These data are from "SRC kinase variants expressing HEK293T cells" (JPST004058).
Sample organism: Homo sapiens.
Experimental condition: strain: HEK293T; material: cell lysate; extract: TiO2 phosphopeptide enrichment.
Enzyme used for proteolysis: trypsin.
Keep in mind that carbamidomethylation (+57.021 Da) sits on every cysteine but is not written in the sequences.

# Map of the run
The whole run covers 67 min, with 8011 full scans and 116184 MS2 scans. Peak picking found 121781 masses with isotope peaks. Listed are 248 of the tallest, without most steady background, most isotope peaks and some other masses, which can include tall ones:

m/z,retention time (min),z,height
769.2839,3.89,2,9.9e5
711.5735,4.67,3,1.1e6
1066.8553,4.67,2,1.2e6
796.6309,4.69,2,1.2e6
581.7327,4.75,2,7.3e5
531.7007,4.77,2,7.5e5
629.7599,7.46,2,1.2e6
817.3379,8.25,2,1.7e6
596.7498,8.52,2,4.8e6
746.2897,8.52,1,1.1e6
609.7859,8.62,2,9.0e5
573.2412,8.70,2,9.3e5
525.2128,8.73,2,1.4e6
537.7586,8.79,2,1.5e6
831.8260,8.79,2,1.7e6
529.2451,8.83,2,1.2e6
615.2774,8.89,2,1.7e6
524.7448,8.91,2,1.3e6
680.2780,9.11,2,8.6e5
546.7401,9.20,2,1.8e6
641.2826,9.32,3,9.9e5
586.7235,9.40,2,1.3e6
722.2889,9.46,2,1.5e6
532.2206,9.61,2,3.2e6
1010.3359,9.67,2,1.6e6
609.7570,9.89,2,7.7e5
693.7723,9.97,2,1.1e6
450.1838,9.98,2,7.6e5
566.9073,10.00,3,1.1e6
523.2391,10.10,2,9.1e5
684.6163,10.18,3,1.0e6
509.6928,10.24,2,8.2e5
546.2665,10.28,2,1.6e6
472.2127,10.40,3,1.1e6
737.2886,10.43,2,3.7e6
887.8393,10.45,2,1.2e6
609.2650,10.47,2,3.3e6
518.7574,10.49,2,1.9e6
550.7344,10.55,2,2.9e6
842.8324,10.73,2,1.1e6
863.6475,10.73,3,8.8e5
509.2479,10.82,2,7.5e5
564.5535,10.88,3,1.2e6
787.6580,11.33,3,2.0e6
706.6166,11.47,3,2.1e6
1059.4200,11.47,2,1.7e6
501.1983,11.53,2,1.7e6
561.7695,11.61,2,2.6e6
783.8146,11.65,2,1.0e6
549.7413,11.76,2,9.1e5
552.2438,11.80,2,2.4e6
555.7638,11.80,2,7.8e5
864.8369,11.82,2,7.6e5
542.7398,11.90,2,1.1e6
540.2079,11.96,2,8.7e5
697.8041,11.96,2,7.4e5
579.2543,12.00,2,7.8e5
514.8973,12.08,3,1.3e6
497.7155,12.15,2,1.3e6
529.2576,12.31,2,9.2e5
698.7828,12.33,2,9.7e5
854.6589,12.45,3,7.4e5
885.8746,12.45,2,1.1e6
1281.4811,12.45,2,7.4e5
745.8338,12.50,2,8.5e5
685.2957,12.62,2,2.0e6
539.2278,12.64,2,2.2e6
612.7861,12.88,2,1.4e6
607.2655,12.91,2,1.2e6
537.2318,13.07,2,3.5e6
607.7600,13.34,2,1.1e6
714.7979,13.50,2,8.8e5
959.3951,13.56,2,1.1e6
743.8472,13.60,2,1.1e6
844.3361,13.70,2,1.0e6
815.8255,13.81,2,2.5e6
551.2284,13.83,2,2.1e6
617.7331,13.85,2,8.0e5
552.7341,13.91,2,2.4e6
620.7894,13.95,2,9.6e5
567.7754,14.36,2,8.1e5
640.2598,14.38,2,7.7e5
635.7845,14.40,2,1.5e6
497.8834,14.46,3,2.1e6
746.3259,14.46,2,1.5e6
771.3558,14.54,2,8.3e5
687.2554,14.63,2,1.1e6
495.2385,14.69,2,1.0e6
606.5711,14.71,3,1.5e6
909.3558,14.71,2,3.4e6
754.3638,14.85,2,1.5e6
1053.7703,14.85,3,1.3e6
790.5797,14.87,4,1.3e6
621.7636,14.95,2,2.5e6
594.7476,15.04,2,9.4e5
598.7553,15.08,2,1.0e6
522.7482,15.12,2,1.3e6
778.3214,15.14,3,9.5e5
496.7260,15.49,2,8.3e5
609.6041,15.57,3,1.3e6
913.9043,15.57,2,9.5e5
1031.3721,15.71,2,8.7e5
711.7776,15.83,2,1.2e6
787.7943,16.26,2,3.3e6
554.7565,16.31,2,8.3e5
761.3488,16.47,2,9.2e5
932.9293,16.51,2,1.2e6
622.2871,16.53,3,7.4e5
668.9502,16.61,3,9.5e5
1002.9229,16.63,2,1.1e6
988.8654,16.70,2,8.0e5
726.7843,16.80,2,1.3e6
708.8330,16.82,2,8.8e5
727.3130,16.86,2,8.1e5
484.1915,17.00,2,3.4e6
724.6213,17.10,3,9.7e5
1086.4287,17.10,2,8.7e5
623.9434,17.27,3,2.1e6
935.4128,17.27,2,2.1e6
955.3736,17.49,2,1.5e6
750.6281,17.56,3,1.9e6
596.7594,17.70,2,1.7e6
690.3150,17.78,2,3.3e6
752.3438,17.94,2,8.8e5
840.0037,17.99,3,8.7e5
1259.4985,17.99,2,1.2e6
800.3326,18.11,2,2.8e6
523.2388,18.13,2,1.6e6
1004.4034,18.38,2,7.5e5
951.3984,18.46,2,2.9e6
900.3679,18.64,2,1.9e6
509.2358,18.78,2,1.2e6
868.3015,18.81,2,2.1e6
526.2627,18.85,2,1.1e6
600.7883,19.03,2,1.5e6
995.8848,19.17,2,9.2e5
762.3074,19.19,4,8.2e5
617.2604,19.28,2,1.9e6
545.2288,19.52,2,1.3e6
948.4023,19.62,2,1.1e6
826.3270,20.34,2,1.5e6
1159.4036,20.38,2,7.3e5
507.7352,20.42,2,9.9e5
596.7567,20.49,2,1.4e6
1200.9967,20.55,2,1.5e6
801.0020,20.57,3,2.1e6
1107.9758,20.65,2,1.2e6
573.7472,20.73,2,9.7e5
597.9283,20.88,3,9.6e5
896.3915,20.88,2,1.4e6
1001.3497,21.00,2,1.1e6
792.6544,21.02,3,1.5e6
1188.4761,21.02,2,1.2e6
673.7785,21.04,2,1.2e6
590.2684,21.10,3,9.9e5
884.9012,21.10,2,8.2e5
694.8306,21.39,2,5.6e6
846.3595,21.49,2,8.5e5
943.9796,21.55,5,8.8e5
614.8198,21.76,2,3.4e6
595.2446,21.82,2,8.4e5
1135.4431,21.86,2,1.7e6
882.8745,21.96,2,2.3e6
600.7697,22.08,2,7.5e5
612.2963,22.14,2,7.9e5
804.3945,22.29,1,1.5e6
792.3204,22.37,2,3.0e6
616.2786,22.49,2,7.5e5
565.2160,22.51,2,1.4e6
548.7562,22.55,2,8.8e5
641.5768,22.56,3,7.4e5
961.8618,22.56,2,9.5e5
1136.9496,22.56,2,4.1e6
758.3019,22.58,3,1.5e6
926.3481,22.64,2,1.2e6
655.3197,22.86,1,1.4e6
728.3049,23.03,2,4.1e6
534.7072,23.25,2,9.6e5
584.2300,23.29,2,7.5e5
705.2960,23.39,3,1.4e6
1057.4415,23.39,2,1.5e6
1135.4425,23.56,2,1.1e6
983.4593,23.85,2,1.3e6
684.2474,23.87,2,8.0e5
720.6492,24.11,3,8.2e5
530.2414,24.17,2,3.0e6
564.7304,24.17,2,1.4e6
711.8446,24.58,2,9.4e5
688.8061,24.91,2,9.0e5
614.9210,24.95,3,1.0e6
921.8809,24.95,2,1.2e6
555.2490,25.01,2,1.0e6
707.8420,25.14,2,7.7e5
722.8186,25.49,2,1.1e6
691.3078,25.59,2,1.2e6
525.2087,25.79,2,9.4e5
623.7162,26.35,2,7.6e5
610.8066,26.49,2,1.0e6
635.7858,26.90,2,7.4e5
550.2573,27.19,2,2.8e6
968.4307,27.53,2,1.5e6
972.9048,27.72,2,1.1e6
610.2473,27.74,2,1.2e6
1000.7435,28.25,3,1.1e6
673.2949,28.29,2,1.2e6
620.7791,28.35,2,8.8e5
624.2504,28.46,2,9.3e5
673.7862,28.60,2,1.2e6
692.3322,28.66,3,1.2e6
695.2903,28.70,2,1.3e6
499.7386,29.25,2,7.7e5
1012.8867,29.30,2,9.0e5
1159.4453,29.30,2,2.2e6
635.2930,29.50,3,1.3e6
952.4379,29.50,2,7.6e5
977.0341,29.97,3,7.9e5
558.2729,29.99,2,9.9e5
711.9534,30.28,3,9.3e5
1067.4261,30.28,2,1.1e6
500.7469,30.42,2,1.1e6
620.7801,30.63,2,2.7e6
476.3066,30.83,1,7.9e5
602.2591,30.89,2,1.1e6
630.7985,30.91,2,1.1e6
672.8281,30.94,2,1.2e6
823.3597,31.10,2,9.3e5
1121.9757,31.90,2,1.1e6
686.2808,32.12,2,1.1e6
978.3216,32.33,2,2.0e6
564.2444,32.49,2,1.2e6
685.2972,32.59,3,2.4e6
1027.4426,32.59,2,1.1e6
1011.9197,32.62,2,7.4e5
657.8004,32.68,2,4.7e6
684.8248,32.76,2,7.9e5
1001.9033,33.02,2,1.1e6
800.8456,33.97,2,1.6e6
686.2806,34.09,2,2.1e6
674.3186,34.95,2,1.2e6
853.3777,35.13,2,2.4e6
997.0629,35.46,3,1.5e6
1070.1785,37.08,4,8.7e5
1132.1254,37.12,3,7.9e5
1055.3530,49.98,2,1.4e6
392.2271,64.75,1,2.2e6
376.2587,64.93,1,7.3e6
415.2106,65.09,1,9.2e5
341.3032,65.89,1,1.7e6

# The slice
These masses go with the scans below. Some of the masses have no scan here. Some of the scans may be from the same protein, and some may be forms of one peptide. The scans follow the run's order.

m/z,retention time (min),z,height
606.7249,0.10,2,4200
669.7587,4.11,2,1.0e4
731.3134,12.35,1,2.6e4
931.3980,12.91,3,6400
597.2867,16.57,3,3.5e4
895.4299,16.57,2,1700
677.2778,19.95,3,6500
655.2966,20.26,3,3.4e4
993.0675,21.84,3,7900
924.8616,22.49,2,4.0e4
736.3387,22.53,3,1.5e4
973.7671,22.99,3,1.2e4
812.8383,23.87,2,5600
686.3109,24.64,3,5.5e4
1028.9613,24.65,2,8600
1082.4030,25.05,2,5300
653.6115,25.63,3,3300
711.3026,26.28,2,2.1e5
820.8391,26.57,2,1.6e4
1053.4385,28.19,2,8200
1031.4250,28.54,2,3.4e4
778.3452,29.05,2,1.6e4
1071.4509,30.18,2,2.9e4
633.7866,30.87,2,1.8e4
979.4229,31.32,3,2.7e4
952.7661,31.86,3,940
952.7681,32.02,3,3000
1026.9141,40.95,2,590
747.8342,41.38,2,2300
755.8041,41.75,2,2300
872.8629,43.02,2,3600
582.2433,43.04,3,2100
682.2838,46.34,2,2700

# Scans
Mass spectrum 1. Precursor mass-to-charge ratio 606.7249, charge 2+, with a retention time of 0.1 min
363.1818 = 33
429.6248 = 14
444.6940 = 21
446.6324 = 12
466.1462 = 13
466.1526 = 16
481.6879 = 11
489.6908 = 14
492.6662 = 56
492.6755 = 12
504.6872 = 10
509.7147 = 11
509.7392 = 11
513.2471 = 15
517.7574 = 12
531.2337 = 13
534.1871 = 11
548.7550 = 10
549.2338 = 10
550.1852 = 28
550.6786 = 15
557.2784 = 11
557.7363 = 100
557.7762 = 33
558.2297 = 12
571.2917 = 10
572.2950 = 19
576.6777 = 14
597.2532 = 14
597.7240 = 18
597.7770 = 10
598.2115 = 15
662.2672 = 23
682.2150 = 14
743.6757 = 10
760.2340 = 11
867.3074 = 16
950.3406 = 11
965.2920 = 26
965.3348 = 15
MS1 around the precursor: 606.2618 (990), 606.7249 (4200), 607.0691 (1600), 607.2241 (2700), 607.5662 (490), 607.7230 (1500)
Assigned peaks:
* 363.18 = y3
* 492.67 = y8^2
* 550.19 = y9^2
* 557.74 = prec-98^2
* 597.72 = prec-18^2
* 598.21 = prec-17^2
* 662.27 = y6-98
* 760.23 = y6
* 867.31 = b8-98
* 965.29 = b8
Best candidate: LDSHS(+79.97)DDDTK (very likely)
Protein: Centrosome-associated protein 350 (CEP350, Q5VT06)

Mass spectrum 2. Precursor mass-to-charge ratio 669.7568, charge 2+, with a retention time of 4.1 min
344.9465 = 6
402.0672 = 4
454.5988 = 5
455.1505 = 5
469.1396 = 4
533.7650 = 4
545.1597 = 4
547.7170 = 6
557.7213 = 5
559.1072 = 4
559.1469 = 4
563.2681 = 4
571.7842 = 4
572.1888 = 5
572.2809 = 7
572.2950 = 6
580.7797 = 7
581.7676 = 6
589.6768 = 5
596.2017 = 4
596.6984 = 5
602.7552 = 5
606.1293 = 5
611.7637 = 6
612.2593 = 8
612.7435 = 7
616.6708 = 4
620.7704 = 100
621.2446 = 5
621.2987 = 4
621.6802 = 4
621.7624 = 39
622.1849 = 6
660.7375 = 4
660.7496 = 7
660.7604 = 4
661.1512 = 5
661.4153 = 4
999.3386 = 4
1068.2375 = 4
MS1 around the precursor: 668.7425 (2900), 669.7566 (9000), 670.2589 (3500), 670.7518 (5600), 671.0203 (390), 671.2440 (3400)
Assigned peaks:
* 547.72 = b9-98^2
* 596.70 = b9^2
* 620.77 = prec-98^2
* 660.75 = prec-18^2
Best candidate: RS(+79.97)SRS(+79.97)VEDDK (long shot); or RSS(+79.97)RS(+79.97)VEDDK (long shot); or RS(+79.97)S(+79.97)RSVEDDK (long shot)
Protein: Dual specificity protein kinase CLK3 (CLK3, P49761), if the peptide is right

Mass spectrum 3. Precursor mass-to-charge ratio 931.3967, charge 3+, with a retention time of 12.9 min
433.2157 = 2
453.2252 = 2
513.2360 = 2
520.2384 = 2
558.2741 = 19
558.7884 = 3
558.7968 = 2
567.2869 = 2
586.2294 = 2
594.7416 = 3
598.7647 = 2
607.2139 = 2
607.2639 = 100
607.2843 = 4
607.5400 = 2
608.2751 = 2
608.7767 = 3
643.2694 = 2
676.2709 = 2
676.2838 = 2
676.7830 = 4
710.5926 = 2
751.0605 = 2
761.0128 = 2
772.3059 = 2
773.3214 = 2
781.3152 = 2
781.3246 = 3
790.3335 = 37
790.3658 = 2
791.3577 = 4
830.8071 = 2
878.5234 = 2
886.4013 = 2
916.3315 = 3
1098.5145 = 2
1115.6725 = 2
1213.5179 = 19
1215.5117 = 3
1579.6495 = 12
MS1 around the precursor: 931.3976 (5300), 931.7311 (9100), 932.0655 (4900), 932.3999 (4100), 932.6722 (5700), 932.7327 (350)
Assigned peaks: -
Best candidate: unassigned

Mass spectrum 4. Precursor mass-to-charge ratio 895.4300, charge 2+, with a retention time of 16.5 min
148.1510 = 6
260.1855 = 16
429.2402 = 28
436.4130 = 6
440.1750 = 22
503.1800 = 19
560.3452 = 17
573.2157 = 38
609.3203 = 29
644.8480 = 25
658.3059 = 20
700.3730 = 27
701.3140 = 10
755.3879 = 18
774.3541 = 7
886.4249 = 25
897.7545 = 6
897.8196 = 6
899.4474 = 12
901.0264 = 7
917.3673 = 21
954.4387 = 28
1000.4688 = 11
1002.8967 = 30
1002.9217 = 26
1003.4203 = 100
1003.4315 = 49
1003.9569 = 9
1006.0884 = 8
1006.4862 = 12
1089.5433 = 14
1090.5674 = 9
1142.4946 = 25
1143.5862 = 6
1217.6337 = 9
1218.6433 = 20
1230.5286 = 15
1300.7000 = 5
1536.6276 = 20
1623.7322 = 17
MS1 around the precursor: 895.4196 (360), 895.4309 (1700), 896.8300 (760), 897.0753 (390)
Assigned peaks:
* 429.24 = y4-18
* 560.35 = y5
* 573.22 = b5
* 609.32 = y11^2
* 644.85 = y12^2
* 701.31 = b6
* 886.42 = prec-18^2
* 1089.54 = y10
* 1217.63 = y11
* 1230.53 = b11
Best candidate: (+42.01)-SDQEAKPSTEDLGDKK (very likely)
Protein: Small ubiquitin-related modifier 1 (SUMO1, P63165)

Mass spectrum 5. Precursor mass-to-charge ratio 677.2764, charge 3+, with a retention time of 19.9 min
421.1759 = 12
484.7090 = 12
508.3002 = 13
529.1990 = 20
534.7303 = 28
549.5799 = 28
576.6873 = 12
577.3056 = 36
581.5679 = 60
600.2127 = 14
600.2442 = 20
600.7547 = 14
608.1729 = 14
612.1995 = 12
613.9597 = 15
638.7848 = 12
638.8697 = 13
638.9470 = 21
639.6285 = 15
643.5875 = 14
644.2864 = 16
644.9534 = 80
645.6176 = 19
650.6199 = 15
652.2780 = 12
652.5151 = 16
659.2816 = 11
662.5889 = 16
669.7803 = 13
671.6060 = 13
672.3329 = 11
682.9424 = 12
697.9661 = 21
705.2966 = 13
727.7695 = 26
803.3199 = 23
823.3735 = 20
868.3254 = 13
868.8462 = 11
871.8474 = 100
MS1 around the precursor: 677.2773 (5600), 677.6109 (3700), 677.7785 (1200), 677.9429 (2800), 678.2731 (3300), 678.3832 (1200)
Assigned peaks:
* 534.73 = b8^2
* 577.31 = y5
* 581.57 = y14^3
* 600.24 = b9^2
* 671.61 = prec-17^3
* 803.32 = y13^2
* 868.33 = b14-17^2
* 871.85 = y14^2
Best candidate: TWHERDQDMSS(+79.97)PTTMK (likely); or TWHERDQDMS(+79.97)SPTTMK (long shot)
Protein: Nuclear factor 1 B-type (NFIB, O00712)

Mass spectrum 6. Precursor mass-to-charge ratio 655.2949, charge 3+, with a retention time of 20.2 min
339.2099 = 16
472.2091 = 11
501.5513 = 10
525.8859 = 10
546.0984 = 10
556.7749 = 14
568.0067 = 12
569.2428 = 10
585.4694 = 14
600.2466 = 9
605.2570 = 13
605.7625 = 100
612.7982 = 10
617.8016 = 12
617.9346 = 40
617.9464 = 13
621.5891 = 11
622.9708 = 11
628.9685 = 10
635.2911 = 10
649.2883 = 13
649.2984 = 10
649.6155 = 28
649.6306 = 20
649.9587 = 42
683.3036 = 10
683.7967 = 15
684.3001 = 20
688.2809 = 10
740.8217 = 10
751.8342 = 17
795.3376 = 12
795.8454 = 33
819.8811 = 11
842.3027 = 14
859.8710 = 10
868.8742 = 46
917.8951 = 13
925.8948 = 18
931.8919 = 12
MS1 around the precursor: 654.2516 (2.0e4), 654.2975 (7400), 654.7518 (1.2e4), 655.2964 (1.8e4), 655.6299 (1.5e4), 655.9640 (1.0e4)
Assigned peaks:
* 649.29 = prec-18^3
* 649.62 = prec-17^3
* 683.30 = y11^2
* 751.83 = y12^2
* 795.34 = y13^2
* 859.87 = y14-18^2
* 868.87 = y14^2
* 925.89 = y15^2
Best candidate: LNFSHGTHEY(+79.97)HAETIK (very likely)
Protein: Pyruvate kinase PKM (PKM, P14618)

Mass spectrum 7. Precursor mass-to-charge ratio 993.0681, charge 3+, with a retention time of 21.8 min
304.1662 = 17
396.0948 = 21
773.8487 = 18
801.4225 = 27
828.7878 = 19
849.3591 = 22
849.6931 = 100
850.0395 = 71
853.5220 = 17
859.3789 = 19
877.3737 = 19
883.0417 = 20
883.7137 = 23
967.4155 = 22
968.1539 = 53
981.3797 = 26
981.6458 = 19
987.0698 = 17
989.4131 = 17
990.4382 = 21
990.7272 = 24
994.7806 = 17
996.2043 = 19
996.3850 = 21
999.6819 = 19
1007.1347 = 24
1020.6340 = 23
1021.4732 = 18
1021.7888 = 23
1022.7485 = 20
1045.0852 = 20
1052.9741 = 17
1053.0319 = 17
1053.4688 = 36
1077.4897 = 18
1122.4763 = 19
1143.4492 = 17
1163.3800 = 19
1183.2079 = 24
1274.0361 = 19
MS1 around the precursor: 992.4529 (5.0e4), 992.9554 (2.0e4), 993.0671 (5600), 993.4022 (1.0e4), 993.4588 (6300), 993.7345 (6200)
Assigned peaks: -
Best candidate: unidentified

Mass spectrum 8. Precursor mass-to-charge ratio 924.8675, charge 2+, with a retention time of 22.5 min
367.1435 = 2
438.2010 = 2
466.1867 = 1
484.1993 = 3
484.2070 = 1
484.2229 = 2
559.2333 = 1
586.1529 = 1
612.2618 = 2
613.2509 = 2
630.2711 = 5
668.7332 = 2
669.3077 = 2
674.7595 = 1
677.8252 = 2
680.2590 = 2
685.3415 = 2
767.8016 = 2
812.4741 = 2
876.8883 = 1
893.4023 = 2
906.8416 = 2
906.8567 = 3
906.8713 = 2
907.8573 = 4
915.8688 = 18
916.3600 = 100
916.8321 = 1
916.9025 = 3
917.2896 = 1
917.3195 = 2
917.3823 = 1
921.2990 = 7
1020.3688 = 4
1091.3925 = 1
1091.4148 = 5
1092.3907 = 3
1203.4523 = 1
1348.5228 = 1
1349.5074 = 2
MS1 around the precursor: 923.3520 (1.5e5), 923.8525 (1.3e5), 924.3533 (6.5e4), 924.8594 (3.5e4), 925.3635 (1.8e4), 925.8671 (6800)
Assigned peaks:
* 484.21 = b5-17
* 612.26 = b6-18
* 613.25 = b6-17
* 630.27 = b6
* 674.76 = y9^2
* 767.80 = y11^2
* 915.87 = prec-18^2
* 916.36 = prec-17^2
* 921.30 = y5
* 1020.37 = y6
* 1091.39 = y7
* 1348.52 = y9
Best candidate: QADSVEQAVY(+79.97)Y(+79.97)CKK (very likely)
Protein: Activity-dependent neuroprotector homeobox protein (ADNP, Q9H2P0)

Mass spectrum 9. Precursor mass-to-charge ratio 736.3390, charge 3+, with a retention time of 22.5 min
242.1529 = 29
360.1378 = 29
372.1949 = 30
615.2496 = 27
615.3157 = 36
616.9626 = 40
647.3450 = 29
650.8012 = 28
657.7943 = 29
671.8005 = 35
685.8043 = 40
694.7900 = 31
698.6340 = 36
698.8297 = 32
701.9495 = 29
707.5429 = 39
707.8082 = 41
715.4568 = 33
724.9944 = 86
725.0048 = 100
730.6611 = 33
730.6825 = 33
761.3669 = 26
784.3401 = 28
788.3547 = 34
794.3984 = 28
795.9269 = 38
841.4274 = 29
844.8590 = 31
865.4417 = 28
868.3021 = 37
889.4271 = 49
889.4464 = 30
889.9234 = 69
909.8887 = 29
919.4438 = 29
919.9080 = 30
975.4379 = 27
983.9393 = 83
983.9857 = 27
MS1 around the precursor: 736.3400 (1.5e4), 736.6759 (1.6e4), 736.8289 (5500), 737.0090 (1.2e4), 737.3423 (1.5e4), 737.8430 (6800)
Assigned peaks:
* 242.15 = b2
* 671.80 = b10^2
* 730.66 = prec-17^3
* 794.40 = y8
* 844.86 = b14^2
* 865.44 = y9
* 909.89 = y16-18^2
Best candidate: LQEESLRQDY(+79.97)ASTSASVSR (toss-up)
Protein: SLAIN motif-containing protein 1 (SLAIN1, Q8ND83), if the peptide is right

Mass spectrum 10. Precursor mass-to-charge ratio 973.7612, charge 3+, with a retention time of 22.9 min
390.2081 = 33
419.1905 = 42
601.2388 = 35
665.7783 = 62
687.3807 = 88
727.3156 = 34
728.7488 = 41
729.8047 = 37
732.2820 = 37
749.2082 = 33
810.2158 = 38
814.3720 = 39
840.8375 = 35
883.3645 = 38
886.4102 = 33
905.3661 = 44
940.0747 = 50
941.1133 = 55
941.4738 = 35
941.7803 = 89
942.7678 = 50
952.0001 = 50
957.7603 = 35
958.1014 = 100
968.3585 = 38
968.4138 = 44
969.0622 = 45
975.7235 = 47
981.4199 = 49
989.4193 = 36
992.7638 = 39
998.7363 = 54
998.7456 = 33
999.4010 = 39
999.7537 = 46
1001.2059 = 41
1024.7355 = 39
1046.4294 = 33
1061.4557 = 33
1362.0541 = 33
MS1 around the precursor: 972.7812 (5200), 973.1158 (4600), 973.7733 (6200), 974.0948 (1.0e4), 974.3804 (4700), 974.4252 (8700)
Assigned peaks:
* 390.21 = y4
* 687.38 = y7
* 941.11 = prec-98^3
* 941.47 = y10-17
* 989.42 = y18^2
Best candidate: KIQQGEEEEKES(+79.97)S(+79.97)GEIEAAPVTGTGR (toss-up)
Protein: HEAT repeat-containing protein 6 (HEATR6, Q6AI08), if the peptide is right

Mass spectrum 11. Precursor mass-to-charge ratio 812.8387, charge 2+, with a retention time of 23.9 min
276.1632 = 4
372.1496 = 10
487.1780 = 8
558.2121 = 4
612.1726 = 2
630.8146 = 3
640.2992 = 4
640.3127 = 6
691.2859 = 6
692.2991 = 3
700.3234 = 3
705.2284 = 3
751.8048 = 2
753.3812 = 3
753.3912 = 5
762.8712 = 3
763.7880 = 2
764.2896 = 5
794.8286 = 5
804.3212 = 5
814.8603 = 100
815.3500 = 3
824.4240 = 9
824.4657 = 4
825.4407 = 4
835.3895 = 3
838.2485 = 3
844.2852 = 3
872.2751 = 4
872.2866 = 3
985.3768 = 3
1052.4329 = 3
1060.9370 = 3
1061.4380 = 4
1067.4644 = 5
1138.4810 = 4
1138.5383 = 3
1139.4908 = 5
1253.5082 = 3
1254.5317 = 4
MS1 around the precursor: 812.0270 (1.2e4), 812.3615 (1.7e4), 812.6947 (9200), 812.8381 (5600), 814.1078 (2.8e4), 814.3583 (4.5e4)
Assigned peaks:
* 276.16 = y2
* 372.15 = b3
* 487.18 = b4
* 558.21 = b5
* 640.30 = y5
* 691.29 = y11^2
* 753.39 = y6
* 804.32 = prec-17^2
* 824.42 = y7
* 844.29 = a7
* 872.29 = b7
* 985.38 = b8
* 1067.46 = y8
* 1138.48 = y9
* 1139.49 = y9 M+1
* 1253.51 = y10
Best candidate: NEQDAY(+79.97)AINSYTR (near certain)
Protein: Acetyl-CoA acetyltransferase, mitochondrial (ACAT1, P24752)

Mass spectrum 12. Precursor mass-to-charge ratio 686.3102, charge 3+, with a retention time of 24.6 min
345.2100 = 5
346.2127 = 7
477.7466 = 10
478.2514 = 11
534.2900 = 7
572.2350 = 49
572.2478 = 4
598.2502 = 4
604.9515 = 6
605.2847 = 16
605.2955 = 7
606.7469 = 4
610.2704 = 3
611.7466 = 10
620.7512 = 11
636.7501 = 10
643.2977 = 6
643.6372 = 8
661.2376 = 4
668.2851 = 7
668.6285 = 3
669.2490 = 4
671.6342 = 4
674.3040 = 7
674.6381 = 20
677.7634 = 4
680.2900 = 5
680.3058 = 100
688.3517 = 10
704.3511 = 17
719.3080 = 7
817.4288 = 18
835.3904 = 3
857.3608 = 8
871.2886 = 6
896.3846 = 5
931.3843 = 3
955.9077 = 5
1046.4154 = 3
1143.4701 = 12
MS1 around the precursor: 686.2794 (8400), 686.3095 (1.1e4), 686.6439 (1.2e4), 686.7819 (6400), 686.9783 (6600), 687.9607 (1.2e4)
Assigned peaks:
* 345.21 = y3
* 477.75 = y8^2
* 478.25 = y8^2 M+1
* 534.29 = y9^2
* 604.95 = y15^3
* 611.75 = b10-18^2
* 620.75 = b10^2
* 643.30 = y16^3
* 643.64 = y16^3 M+1
* 668.29 = b11-18^2
* 680.31 = prec-18^3
* 704.35 = y6
* 719.31 = b12-17^2
* 817.43 = y7
* 871.29 = b7-18
* 896.38 = b15-18^2
* 955.91 = b16^2
Best candidate: EDGSKY(+79.97)ETIHLTEEPTK (likely); or EDGS(+79.97)KYETIHLTEEPTK (long shot)
Protein: Activity-dependent neuroprotector homeobox protein (ADNP, Q9H2P0)

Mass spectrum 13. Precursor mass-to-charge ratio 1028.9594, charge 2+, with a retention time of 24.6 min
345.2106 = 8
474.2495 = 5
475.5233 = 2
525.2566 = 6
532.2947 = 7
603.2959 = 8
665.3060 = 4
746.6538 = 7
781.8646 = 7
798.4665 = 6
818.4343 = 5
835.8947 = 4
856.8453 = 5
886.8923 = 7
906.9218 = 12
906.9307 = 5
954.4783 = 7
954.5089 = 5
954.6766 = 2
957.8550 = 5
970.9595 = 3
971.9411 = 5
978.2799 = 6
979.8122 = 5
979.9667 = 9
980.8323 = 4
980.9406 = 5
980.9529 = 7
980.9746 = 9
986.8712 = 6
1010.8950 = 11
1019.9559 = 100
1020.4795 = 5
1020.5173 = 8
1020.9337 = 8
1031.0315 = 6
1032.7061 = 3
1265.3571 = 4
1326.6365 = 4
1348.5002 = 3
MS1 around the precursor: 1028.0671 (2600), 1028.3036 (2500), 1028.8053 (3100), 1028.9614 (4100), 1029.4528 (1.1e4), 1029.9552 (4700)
Assigned peaks:
* 345.21 = y3
* 474.25 = y4
* 603.30 = y5
* 856.85 = b14^2
* 906.92 = y15^2
* 954.48 = y8
* 979.97 = prec-98^2
* 1019.96 = prec-18^2
Best candidate: EDGSKY(+79.97)ETIHLTEEPTK (likely); or EDGSKYET(+79.97)IHLTEEPTK (long shot); or EDGS(+79.97)KYETIHLTEEPTK (long shot)
Protein: Activity-dependent neuroprotector homeobox protein (ADNP, Q9H2P0)

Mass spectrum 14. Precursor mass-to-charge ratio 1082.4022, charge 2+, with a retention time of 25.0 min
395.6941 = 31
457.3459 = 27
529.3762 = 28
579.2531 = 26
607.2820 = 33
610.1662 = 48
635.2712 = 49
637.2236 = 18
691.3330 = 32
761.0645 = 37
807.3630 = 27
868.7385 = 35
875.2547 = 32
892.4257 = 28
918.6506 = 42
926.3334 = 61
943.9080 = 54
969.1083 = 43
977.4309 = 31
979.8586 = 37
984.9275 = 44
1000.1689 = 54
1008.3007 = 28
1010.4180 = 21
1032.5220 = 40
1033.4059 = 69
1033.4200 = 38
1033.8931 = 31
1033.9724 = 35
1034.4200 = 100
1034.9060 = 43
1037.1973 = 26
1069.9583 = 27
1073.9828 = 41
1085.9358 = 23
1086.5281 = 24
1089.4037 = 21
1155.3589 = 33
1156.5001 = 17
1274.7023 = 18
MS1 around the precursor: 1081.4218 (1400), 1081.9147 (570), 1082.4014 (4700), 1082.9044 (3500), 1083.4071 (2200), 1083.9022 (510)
Assigned peaks:
* 607.28 = y6
* 807.36 = y8
* 875.25 = b7-18
* 1008.30 = b8
* 1033.41 = prec-98^2
* 1155.36 = b9
* 1156.50 = y11
Best candidate: RVS(+79.97)SSES(+79.97)DFSDAEGGMQSK (long shot); or RVSS(+79.97)SES(+79.97)DFSDAEGGMQSK (long shot); or RVS(+79.97)S(+79.97)SESDFSDAEGGMQSK (long shot); or RVSSS(+79.97)ES(+79.97)DFSDAEGGMQSK (long shot)
Protein: HEAT repeat-containing protein 6 (HEATR6, Q6AI08), if the peptide is right

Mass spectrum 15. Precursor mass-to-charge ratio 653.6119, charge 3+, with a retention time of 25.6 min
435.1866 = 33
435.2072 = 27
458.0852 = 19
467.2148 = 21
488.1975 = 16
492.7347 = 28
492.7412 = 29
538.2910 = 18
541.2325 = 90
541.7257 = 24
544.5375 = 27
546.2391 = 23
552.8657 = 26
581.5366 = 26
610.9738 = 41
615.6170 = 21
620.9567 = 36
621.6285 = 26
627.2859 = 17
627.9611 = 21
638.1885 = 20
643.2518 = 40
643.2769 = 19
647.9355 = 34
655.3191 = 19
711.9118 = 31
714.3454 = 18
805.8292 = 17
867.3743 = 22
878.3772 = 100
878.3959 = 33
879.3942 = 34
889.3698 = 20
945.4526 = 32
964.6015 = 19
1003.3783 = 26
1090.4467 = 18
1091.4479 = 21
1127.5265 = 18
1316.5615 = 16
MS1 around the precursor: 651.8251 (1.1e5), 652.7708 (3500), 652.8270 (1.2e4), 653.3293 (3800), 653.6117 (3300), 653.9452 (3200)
Assigned peaks:
* 435.19 = b6^2
* 488.20 = y7-18^2
* 538.29 = y4
* 541.23 = b8^2
* 620.96 = prec-98^3
* 643.28 = b4
* 647.94 = prec-17^3
* 878.38 = y6
* 1090.45 = y8
* 1091.45 = y8 M+1
* 1316.56 = y10
Best candidate: RY(+79.97)RSPEPDPY(+79.97)LSYR (toss-up); or RYRS(+79.97)PEPDPY(+79.97)LSYR (long shot); or RY(+79.97)RSPEPDPYLSY(+79.97)R (long shot); or RYRS(+79.97)PEPDPYLSY(+79.97)R (long shot)
Protein: Dual specificity protein kinase CLK3 (CLK3, P49761)

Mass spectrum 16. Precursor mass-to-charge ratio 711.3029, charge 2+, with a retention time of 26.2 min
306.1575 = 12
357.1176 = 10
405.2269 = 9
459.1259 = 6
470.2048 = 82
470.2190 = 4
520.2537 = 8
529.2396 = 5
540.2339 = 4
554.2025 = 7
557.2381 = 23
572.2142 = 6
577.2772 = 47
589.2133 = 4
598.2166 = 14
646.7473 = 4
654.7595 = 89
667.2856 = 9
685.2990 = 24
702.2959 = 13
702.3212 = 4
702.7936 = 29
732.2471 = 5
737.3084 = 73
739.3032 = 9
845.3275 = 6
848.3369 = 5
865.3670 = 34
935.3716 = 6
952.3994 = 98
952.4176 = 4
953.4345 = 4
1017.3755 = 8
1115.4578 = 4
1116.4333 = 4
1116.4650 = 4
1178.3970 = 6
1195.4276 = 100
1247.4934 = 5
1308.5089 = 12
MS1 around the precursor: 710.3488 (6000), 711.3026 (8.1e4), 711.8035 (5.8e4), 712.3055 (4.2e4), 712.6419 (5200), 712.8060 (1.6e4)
Assigned peaks:
* 306.16 = y2
* 405.23 = y3
* 459.13 = int Y(+79.97)SQ
* 470.20 = b3
* 520.25 = y4
* 529.24 = a4
* 557.24 = b4
* 572.21 = int LY(+79.97)SQ
* 577.28 = y5
* 589.21 = y9-18^2
* 598.22 = y9^2
* 654.76 = y10^2
* 667.29 = b5-18
* 685.30 = b5
* 702.30 = prec-18^2
* 702.79 = prec-17^2
* 737.31 = y6
* 845.33 = b6
* 848.34 = y7-17
* 865.37 = y7
* 935.37 = y8-17
* 952.40 = y8
* 1017.38 = b8
* 1116.43 = b9
* 1178.40 = y9-17
* 1195.43 = y9
* 1247.49 = b10
* 1308.51 = y10
Best candidate: ILY(+79.97)SQCGDVMR (near certain)
Protein: Myosin light polypeptide 6 (MYL6, P60660) (or a close relative)

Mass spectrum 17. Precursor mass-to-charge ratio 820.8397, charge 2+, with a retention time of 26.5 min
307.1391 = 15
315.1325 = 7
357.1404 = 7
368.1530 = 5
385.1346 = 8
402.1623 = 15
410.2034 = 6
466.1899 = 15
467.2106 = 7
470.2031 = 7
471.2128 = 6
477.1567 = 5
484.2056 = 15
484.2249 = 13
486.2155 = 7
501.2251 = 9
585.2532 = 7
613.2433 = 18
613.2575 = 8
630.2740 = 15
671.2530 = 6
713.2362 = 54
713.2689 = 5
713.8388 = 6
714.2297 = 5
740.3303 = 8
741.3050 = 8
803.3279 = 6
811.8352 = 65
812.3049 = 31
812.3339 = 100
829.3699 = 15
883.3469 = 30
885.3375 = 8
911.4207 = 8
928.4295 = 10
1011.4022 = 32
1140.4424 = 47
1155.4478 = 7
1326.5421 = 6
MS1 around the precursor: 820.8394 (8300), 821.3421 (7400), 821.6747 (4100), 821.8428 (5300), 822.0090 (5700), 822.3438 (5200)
Against scan 8, this peptide measures about 208.06 Da lighter. Shared peaks include that scan's b6. Moved by the same mass: that scan's y5 to 713.24 (y4 here), y6 to 812.30 (y5 here), y7 to 883.35 (y6 here), y9 to 1140.44 (y8 here).
Assigned peaks:
* 307.14 = y2
* 315.13 = b3
* 385.13 = b4-17
* 402.16 = b4
* 470.20 = y3
* 484.21 = b5-17
* 501.23 = b5
* 613.24 = b6-17
* 630.27 = b6
* 713.24 = y4
* 740.33 = b7-18
* 741.31 = b7-17
* 811.84 = prec-18^2
* 812.30 = y5
* 812.33 = prec-18^2 M+1
* 829.37 = b8
* 883.35 = y6
* 911.42 = b9-17
* 928.43 = b9
* 1011.40 = y7
* 1140.44 = y8
* 1326.54 = y10
Best candidate: QADSVEQAVY(+79.97)YCK (very likely); or QADSVEQAVYY(+79.97)CK (long shot)
Protein: Activity-dependent neuroprotector homeobox protein (ADNP, Q9H2P0)

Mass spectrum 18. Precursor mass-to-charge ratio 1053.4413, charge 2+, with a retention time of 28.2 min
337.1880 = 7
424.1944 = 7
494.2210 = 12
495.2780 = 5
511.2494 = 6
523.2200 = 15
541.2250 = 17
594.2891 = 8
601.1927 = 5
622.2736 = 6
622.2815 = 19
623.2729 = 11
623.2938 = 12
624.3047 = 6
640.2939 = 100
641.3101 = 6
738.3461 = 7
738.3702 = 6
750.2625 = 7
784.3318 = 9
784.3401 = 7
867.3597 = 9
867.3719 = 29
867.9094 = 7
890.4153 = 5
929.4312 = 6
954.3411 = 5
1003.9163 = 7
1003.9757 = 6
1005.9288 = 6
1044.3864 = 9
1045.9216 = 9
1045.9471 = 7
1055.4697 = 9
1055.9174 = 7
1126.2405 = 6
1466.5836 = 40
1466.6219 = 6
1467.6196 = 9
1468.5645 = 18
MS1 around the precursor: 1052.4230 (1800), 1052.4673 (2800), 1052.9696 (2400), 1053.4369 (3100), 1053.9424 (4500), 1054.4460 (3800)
Assigned peaks:
* 523.22 = b5-18
* 541.23 = b5
* 622.28 = b6-18
* 623.27 = b6-17
* 640.29 = b6
* 867.37 = y16^2
* 1466.58 = y13
Best candidate: EDQPAVPGETQGDSY(+79.97)FTGK (long shot); or EDQPAVPGETQGDS(+79.97)YFTGK (long shot); or EDQPAVPGETQGDSYFT(+79.97)GK (long shot)
Protein: WD repeat-containing protein 3 (WDR3, Q9UNX4), if the peptide is right

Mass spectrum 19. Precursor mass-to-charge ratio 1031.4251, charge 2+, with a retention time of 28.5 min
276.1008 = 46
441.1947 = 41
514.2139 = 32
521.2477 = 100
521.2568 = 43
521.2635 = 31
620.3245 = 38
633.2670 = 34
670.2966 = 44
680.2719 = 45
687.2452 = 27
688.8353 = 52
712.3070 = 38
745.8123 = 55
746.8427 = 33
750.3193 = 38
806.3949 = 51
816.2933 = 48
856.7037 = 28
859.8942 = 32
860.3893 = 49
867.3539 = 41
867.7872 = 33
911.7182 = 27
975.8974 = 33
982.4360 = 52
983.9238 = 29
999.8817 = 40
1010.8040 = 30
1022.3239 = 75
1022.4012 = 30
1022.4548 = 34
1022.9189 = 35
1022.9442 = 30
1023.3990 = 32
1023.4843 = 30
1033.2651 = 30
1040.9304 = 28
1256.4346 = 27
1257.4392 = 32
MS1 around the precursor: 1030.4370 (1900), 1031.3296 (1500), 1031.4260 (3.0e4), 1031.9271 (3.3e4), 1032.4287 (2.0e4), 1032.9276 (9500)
Assigned peaks:
* 521.25 = y4
* 620.32 = y5
* 687.25 = b5
* 745.81 = y12^2
* 806.39 = y6
* 816.29 = b6
* 982.44 = prec-98^2
* 1022.40 = prec-18^2
* 1022.45 = y8
* 1022.92 = prec-17^2
* 1256.43 = b10
* 1257.44 = b10 M+1
Best candidate: Y(+79.97)TVQDESHSEWVSCVR (toss-up); or YTVQDES(+79.97)HSEWVSCVR (long shot); or YT(+79.97)VQDESHSEWVSCVR (long shot)
Protein: Small ribosomal subunit protein RACK1 (RACK1, P63244)

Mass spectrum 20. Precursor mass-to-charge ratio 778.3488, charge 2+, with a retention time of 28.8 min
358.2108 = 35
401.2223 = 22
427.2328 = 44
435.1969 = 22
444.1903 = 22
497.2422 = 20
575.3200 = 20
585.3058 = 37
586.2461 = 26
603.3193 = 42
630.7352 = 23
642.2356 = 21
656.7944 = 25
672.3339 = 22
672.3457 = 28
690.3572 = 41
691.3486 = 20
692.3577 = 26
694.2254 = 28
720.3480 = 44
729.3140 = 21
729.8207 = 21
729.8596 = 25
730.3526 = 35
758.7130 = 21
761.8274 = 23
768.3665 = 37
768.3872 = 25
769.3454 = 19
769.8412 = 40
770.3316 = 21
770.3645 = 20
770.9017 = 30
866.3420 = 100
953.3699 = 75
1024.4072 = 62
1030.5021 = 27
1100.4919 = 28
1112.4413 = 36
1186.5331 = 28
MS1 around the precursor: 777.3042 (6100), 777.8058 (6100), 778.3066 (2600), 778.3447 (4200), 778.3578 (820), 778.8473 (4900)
Assigned peaks:
* 358.21 = b3
* 427.23 = b4-18
* 575.32 = a6
* 585.31 = b6-18
* 603.32 = b6
* 672.33 = b7-18
* 690.36 = b7
* 729.82 = y13^2
* 768.37 = y7-98
* 769.35 = prec-18^2
* 769.84 = prec-17^2
* 866.34 = y7
* 953.37 = y8
* 1024.41 = y9
* 1030.50 = b10
* 1100.49 = b11-17
* 1186.53 = b12-98
Best candidate: PLFSSASPQDSS(+79.97)PR (likely); or PLFSSASPQDS(+79.97)SPR (long shot)
Protein: Nuclear factor 1 B-type (NFIB, O00712)

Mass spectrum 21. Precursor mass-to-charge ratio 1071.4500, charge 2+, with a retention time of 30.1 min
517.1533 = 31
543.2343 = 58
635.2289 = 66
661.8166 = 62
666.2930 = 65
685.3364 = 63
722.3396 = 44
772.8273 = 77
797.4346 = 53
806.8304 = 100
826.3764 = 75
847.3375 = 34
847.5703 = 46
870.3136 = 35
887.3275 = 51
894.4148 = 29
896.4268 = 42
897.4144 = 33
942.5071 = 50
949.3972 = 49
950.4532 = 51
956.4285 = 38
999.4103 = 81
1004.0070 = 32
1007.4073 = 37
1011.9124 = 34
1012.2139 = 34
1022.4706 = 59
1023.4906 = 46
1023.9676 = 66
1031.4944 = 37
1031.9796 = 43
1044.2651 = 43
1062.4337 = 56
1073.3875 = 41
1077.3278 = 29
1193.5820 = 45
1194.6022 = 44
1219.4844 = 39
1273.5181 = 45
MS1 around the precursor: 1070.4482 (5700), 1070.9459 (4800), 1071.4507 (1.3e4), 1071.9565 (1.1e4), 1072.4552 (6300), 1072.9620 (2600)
Assigned peaks: -
Best candidate: no peptide assigned

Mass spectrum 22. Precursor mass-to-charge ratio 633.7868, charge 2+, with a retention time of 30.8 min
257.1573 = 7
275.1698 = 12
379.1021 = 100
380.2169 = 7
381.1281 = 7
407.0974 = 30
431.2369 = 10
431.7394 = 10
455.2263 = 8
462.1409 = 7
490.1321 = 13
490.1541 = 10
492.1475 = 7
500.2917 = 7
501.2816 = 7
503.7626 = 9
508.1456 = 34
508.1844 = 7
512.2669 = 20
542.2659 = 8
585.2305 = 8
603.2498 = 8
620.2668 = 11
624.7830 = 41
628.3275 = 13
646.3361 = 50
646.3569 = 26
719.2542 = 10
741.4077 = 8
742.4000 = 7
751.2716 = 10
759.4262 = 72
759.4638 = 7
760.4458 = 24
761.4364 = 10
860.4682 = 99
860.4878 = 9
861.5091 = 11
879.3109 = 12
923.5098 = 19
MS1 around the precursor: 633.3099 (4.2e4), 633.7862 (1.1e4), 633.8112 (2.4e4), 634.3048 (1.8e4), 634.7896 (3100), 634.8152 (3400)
Assigned peaks:
* 257.16 = y2-18
* 275.17 = y2
* 379.10 = a2
* 380.22 = y6^2
* 407.10 = b2
* 490.13 = b3-18
* 508.15 = b3
* 512.27 = y8^2
* 624.78 = prec-18^2
* 628.33 = y5-18
* 646.34 = y5
* 741.41 = y6-18
* 742.40 = y6-17
* 759.43 = y6
* 860.47 = y7
* 879.31 = b6
Best candidate: Y(+79.97)YTLEEIQK (very likely); or YY(+79.97)TLEEIQK (long shot)
Protein: Cytochrome b5 (CYB5A, P00167)

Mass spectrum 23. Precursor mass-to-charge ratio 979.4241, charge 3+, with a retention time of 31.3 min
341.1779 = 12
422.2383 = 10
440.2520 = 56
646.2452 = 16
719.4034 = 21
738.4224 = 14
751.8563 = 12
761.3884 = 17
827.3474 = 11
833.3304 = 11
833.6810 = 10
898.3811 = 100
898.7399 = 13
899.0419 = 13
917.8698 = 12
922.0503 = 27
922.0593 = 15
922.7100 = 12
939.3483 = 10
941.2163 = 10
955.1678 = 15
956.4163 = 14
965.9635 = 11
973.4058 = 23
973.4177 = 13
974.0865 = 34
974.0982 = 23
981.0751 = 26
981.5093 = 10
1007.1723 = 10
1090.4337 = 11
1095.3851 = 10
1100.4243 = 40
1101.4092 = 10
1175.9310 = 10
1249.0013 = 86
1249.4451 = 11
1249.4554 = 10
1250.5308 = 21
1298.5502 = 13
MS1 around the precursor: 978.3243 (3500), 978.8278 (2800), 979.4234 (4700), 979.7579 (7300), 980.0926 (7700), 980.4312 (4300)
Assigned peaks:
* 341.18 = b4
* 422.24 = b5-18
* 440.25 = b5
* 719.40 = b8-18
* 761.39 = y8
* 898.38 = y25^3
* 922.06 = y26^3
* 973.42 = prec-18^3
* 1100.42 = y20^2
* 1249.00 = y23^2
* 1298.55 = y24^2
Best candidate: ATAPVPTVGEGY(+79.97)GY(+79.97)GHESELSQASAAAR (toss-up); or ATAPVPTVGEGYGY(+79.97)GHES(+79.97)ELSQASAAAR (long shot); or ATAPVPTVGEGY(+79.97)GYGHES(+79.97)ELSQASAAAR (long shot)
Protein: RNA-binding protein 4 (RBM4, Q9BWF3), if the peptide is right

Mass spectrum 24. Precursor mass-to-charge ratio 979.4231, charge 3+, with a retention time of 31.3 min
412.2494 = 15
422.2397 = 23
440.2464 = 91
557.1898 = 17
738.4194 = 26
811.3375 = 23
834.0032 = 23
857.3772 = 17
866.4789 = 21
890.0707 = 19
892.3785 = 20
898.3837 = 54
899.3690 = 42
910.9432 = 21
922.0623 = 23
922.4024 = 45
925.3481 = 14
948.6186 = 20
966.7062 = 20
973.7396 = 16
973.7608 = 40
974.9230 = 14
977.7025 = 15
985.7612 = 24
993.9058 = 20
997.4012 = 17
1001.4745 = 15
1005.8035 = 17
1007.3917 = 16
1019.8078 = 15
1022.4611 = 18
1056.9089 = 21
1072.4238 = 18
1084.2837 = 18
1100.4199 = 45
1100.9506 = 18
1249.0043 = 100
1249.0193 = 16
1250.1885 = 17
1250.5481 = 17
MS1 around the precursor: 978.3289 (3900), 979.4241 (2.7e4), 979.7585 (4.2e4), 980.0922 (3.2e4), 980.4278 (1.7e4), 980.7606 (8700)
Assigned peaks:
* 422.24 = b5-18
* 440.25 = b5
* 898.38 = y25^3
* 922.06 = y26^3
* 922.40 = y26^3 M+1
* 973.74 = prec-17^3
* 1007.39 = y18^2
* 1100.42 = y20^2
* 1100.95 = y21-98^2
* 1249.00 = y23^2
Best candidate: ATAPVPTVGEGYGYGHESELS(+79.97)QAS(+79.97)AAAR (long shot); or ATAPVPTVGEGYGYGHES(+79.97)ELS(+79.97)QASAAAR (long shot); or ATAPVPTVGEGY(+79.97)GY(+79.97)GHESELSQASAAAR (long shot); or ATAPVPTVGEGYGYGHES(+79.97)ELSQAS(+79.97)AAAR (long shot)
Protein: RNA-binding protein 4 (RBM4, Q9BWF3), if the peptide is right

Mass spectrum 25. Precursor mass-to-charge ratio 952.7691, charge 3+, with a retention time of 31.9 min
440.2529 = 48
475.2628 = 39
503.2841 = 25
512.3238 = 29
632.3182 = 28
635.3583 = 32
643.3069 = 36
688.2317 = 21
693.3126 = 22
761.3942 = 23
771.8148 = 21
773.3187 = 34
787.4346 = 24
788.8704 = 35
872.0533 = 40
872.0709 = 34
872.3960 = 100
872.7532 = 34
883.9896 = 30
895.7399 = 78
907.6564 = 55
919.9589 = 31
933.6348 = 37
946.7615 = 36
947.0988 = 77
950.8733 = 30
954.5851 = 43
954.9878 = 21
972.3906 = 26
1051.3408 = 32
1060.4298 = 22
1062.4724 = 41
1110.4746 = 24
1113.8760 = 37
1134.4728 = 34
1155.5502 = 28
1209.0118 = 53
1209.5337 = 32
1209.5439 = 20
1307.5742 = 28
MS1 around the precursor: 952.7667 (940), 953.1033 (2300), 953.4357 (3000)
Assigned peaks:
* 440.25 = b5
* 475.26 = y5
* 761.39 = y8
* 788.87 = y15^2
* 946.76 = prec-18^3
* 947.10 = prec-17^3
* 1060.43 = y20^2
* 1209.01 = y23^2
Best candidate: ATAPVPTVGEGY(+79.97)GYGHESELSQASAAAR (long shot); or ATAPVPTVGEGYGY(+79.97)GHESELSQASAAAR (long shot); or ATAPVPTVGEGYGYGHES(+79.97)ELSQASAAAR (long shot)
Protein: RNA-binding protein 4 (RBM4, Q9BWF3), if the peptide is right

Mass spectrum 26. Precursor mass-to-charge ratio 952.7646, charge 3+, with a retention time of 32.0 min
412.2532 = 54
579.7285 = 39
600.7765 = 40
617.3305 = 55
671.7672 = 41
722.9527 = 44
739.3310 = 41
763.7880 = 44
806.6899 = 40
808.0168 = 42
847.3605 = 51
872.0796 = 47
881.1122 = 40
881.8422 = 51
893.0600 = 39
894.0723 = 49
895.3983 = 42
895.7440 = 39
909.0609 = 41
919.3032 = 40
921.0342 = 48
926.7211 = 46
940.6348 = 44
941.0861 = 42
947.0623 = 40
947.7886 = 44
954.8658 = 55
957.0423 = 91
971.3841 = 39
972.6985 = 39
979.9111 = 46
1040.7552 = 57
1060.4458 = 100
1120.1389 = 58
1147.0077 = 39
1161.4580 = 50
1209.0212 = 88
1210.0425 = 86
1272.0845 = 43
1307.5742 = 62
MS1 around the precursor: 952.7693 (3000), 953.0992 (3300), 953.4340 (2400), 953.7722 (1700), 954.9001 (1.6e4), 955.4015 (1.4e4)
Assigned peaks:
* 895.40 = y26^3
* 1060.45 = y20^2
* 1147.01 = b22-18^2
* 1209.02 = y23^2
Best candidate: ATAPVPTVGEGYGY(+79.97)GHESELSQASAAAR (long shot); or ATAPVPTVGEGY(+79.97)GYGHESELSQASAAAR (long shot); or ATAPVPTVGEGYGYGHESELS(+79.97)QASAAAR (long shot)
Protein: RNA-binding protein 4 (RBM4, Q9BWF3), if the peptide is right

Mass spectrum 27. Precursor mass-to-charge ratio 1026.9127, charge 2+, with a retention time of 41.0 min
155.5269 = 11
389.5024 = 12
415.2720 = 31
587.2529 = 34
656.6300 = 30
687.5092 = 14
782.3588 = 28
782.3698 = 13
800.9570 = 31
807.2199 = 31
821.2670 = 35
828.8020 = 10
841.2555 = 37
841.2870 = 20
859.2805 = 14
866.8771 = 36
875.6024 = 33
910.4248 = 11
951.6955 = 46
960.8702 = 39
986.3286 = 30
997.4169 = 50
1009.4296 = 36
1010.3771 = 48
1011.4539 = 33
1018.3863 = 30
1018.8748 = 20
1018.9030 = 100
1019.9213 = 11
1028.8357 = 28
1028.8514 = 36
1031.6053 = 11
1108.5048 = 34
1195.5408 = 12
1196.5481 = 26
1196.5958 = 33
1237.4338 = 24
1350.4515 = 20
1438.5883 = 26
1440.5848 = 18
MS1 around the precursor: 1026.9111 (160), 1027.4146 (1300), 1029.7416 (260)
Assigned peaks:
* 841.26 = b6-17
* 910.42 = y8
* 1011.45 = y9
* 1018.39 = prec-17^2
* 1108.50 = y10
* 1195.54 = y11
* 1438.59 = y12
Best candidate: QGENWY(+79.97)SPTEFEAMAGR (very likely)
Protein: Deformed epidermal autoregulatory factor 1 homolog (DEAF1, O75398)

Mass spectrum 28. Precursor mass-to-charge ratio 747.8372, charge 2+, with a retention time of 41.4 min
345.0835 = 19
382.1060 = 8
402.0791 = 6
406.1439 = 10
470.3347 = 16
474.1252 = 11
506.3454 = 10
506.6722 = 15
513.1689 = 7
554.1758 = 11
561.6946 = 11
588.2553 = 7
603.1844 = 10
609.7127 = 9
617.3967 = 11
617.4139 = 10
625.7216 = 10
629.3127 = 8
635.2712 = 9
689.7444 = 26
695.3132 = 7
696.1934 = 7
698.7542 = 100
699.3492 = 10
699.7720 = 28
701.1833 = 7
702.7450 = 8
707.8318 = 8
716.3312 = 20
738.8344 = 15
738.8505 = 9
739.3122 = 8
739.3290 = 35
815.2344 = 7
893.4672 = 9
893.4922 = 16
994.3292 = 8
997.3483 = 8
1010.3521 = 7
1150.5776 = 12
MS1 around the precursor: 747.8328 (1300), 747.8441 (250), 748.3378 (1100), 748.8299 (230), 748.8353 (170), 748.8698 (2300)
Assigned peaks:
* 345.08 = b2
* 470.33 = y4
* 474.13 = b3
* 617.40 = y5
* 738.83 = prec-18^2
* 739.31 = prec-17^2
* 893.49 = y7
* 1150.58 = y9
Best candidate: TY(+79.97)EQM(+15.99)EFPLLK (near certain)
Protein: Activity-dependent neuroprotector homeobox protein (ADNP, Q9H2P0)

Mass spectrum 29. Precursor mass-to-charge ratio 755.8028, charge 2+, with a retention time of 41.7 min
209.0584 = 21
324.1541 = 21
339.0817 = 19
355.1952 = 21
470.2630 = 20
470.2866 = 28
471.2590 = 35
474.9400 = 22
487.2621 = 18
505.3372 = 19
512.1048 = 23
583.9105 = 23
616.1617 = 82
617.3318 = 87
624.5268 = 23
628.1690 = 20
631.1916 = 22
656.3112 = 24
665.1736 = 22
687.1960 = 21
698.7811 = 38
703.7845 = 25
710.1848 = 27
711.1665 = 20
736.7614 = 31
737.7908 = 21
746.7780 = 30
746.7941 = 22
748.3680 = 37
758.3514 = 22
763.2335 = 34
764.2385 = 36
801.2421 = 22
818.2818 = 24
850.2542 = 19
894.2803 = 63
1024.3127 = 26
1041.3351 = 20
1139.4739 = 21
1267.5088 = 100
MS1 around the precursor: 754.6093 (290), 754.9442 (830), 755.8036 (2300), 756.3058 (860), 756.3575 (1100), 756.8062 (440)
Assigned peaks:
* 324.15 = int PEP
* 355.20 = y3-18
* 470.26 = y4
* 616.16 = b4
* 617.33 = y5
* 698.78 = y10^2
* 746.79 = prec-18^2
* 748.37 = y6
* 763.23 = b5
* 894.28 = b6
* 1024.31 = b7-17
* 1041.34 = b7
* 1267.51 = y9
Best candidate: NEEY(+79.97)FMFPEPK (near certain)
Protein: Maternal embryonic leucine zipper kinase (MELK, Q14680)

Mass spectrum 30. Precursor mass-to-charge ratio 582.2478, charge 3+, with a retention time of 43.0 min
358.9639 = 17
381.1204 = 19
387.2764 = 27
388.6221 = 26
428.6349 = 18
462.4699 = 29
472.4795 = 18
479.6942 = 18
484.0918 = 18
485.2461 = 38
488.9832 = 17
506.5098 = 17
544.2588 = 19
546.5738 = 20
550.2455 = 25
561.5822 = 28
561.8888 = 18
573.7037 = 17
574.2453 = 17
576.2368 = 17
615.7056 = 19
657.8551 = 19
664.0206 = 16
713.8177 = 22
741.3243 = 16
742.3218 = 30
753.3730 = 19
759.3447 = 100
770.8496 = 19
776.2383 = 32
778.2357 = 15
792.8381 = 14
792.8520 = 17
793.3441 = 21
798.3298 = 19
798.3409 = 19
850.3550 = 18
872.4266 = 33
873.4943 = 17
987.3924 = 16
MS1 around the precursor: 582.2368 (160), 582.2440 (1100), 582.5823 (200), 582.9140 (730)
Assigned peaks:
* 387.28 = y3
* 388.62 = b5^2
* 428.63 = b6-17^2
* 485.25 = y7^2
* 576.24 = prec-18^3
* 741.32 = y5-18
* 742.32 = y10^2
* 759.34 = y5
* 776.24 = b5
* 792.85 = y11^2
* 872.43 = y6
Best candidate: CTY(+79.97)RDPLY(+79.97)EIVR (near certain)
Protein: Activity-dependent neuroprotector homeobox protein (ADNP, Q9H2P0)

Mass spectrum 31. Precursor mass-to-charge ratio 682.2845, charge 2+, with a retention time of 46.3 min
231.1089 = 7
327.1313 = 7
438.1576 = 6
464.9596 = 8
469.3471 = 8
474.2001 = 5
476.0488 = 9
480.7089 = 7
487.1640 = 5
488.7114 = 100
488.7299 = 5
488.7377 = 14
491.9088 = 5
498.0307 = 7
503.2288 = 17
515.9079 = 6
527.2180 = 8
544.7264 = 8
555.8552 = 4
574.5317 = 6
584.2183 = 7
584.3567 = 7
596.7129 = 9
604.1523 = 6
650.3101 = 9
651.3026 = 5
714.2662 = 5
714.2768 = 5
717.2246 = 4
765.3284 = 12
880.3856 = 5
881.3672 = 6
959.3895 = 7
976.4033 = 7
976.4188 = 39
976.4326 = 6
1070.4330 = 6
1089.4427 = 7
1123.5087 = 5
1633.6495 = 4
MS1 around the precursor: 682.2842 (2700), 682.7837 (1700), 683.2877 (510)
Assigned peaks:
* 231.11 = a2
* 327.13 = int PND
* 474.20 = int PNDF
* 488.71 = y7^2
* 503.23 = y3
* 544.73 = y8-17^2
* 714.28 = b6
* 765.33 = y5
* 959.39 = y7-17
* 976.42 = y7
Best candidate: (-17.03)-QFEPNDFY(+79.97)LK (very likely)
Protein: Activity-dependent neuroprotector homeobox protein (ADNP, Q9H2P0)

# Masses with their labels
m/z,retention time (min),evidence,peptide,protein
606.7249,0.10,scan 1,LDSHS(+79.97)DDDTK,CEP350
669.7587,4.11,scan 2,RS(+79.97)SRS(+79.97)VEDDK (only a guess),"CLK3, if the peptide is right"
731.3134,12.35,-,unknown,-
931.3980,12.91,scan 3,unknown,-
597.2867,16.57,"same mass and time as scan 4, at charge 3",(+42.01)-SDQEAKPSTEDLGDKK,SUMO1
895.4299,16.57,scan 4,(+42.01)-SDQEAKPSTEDLGDKK,SUMO1
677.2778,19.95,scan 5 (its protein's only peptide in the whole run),TWHERDQDMSS(+79.97)PTTMK (site uncertain),NFIB (rests on one peptide)
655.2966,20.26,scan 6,LNFSHGTHEY(+79.97)HAETIK,PKM
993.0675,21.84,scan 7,unknown,-
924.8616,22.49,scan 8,QADSVEQAVY(+79.97)Y(+79.97)CKK,ADNP
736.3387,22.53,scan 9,LQEESLRQDY(+79.97)ASTSASVSR (uncertain),"SLAIN1, if the peptide is right"
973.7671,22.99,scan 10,KIQQGEEEEKES(+79.97)S(+79.97)GEIEAAPVTGTGR (uncertain),"HEATR6, if the peptide is right"
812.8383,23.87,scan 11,NEQDAY(+79.97)AINSYTR,ACAT1
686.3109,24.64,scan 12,EDGSKY(+79.97)ETIHLTEEPTK (site uncertain),ADNP
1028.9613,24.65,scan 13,EDGSKY(+79.97)ETIHLTEEPTK (site uncertain),ADNP
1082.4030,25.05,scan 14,RVS(+79.97)SSES(+79.97)DFSDAEGGMQSK (only a guess),"HEATR6, if the peptide is right"
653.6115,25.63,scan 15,RY(+79.97)RSPEPDPY(+79.97)LSYR (site uncertain),CLK3
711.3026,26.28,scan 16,ILY(+79.97)SQCGDVMR,MYL6 (or a close relative)
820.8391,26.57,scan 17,QADSVEQAVY(+79.97)YCK (site uncertain),ADNP
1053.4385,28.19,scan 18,EDQPAVPGETQGDSY(+79.97)FTGK (only a guess),"WDR3, if the peptide is right"
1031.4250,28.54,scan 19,Y(+79.97)TVQDESHSEWVSCVR (site uncertain),RACK1
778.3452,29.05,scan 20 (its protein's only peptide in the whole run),PLFSSASPQDSS(+79.97)PR (site uncertain),NFIB (rests on one peptide)
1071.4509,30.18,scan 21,unknown,-
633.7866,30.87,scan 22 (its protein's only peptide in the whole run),Y(+79.97)YTLEEIQK (site uncertain),CYB5A (rests on one peptide)
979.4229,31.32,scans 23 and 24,ATAPVPTVGEGY(+79.97)GY(+79.97)GHESELSQASAAAR (only a guess),"RBM4, if the peptide is right"
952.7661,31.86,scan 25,ATAPVPTVGEGY(+79.97)GYGHESELSQASAAAR (only a guess),"RBM4, if the peptide is right"
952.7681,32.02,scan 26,ATAPVPTVGEGYGY(+79.97)GHESELSQASAAAR (only a guess),"RBM4, if the peptide is right"
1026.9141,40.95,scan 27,QGENWY(+79.97)SPTEFEAMAGR,DEAF1
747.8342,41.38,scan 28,TY(+79.97)EQM(+15.99)EFPLLK,ADNP
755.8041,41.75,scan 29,NEEY(+79.97)FMFPEPK,MELK
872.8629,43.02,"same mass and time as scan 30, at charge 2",CTY(+79.97)RDPLY(+79.97)EIVR,ADNP
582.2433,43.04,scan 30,CTY(+79.97)RDPLY(+79.97)EIVR,ADNP
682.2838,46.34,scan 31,(-17.03)-QFEPNDFY(+79.97)LK,ADNP

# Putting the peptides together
- Scans 5 and 20: 2 peptides of Nuclear factor 1 B-type (NFIB, O00712). These scans cover residues 302-317 and 322-335 of its 420 residues.
- Scans 8, 12, 13, 17, 28, 30 and 31: 6 peptides of Activity-dependent neuroprotector homeobox protein (ADNP, Q9H2P0). These scans cover residues 40-49, 156-181, 718-728 and 931-947 of its 1102 residues.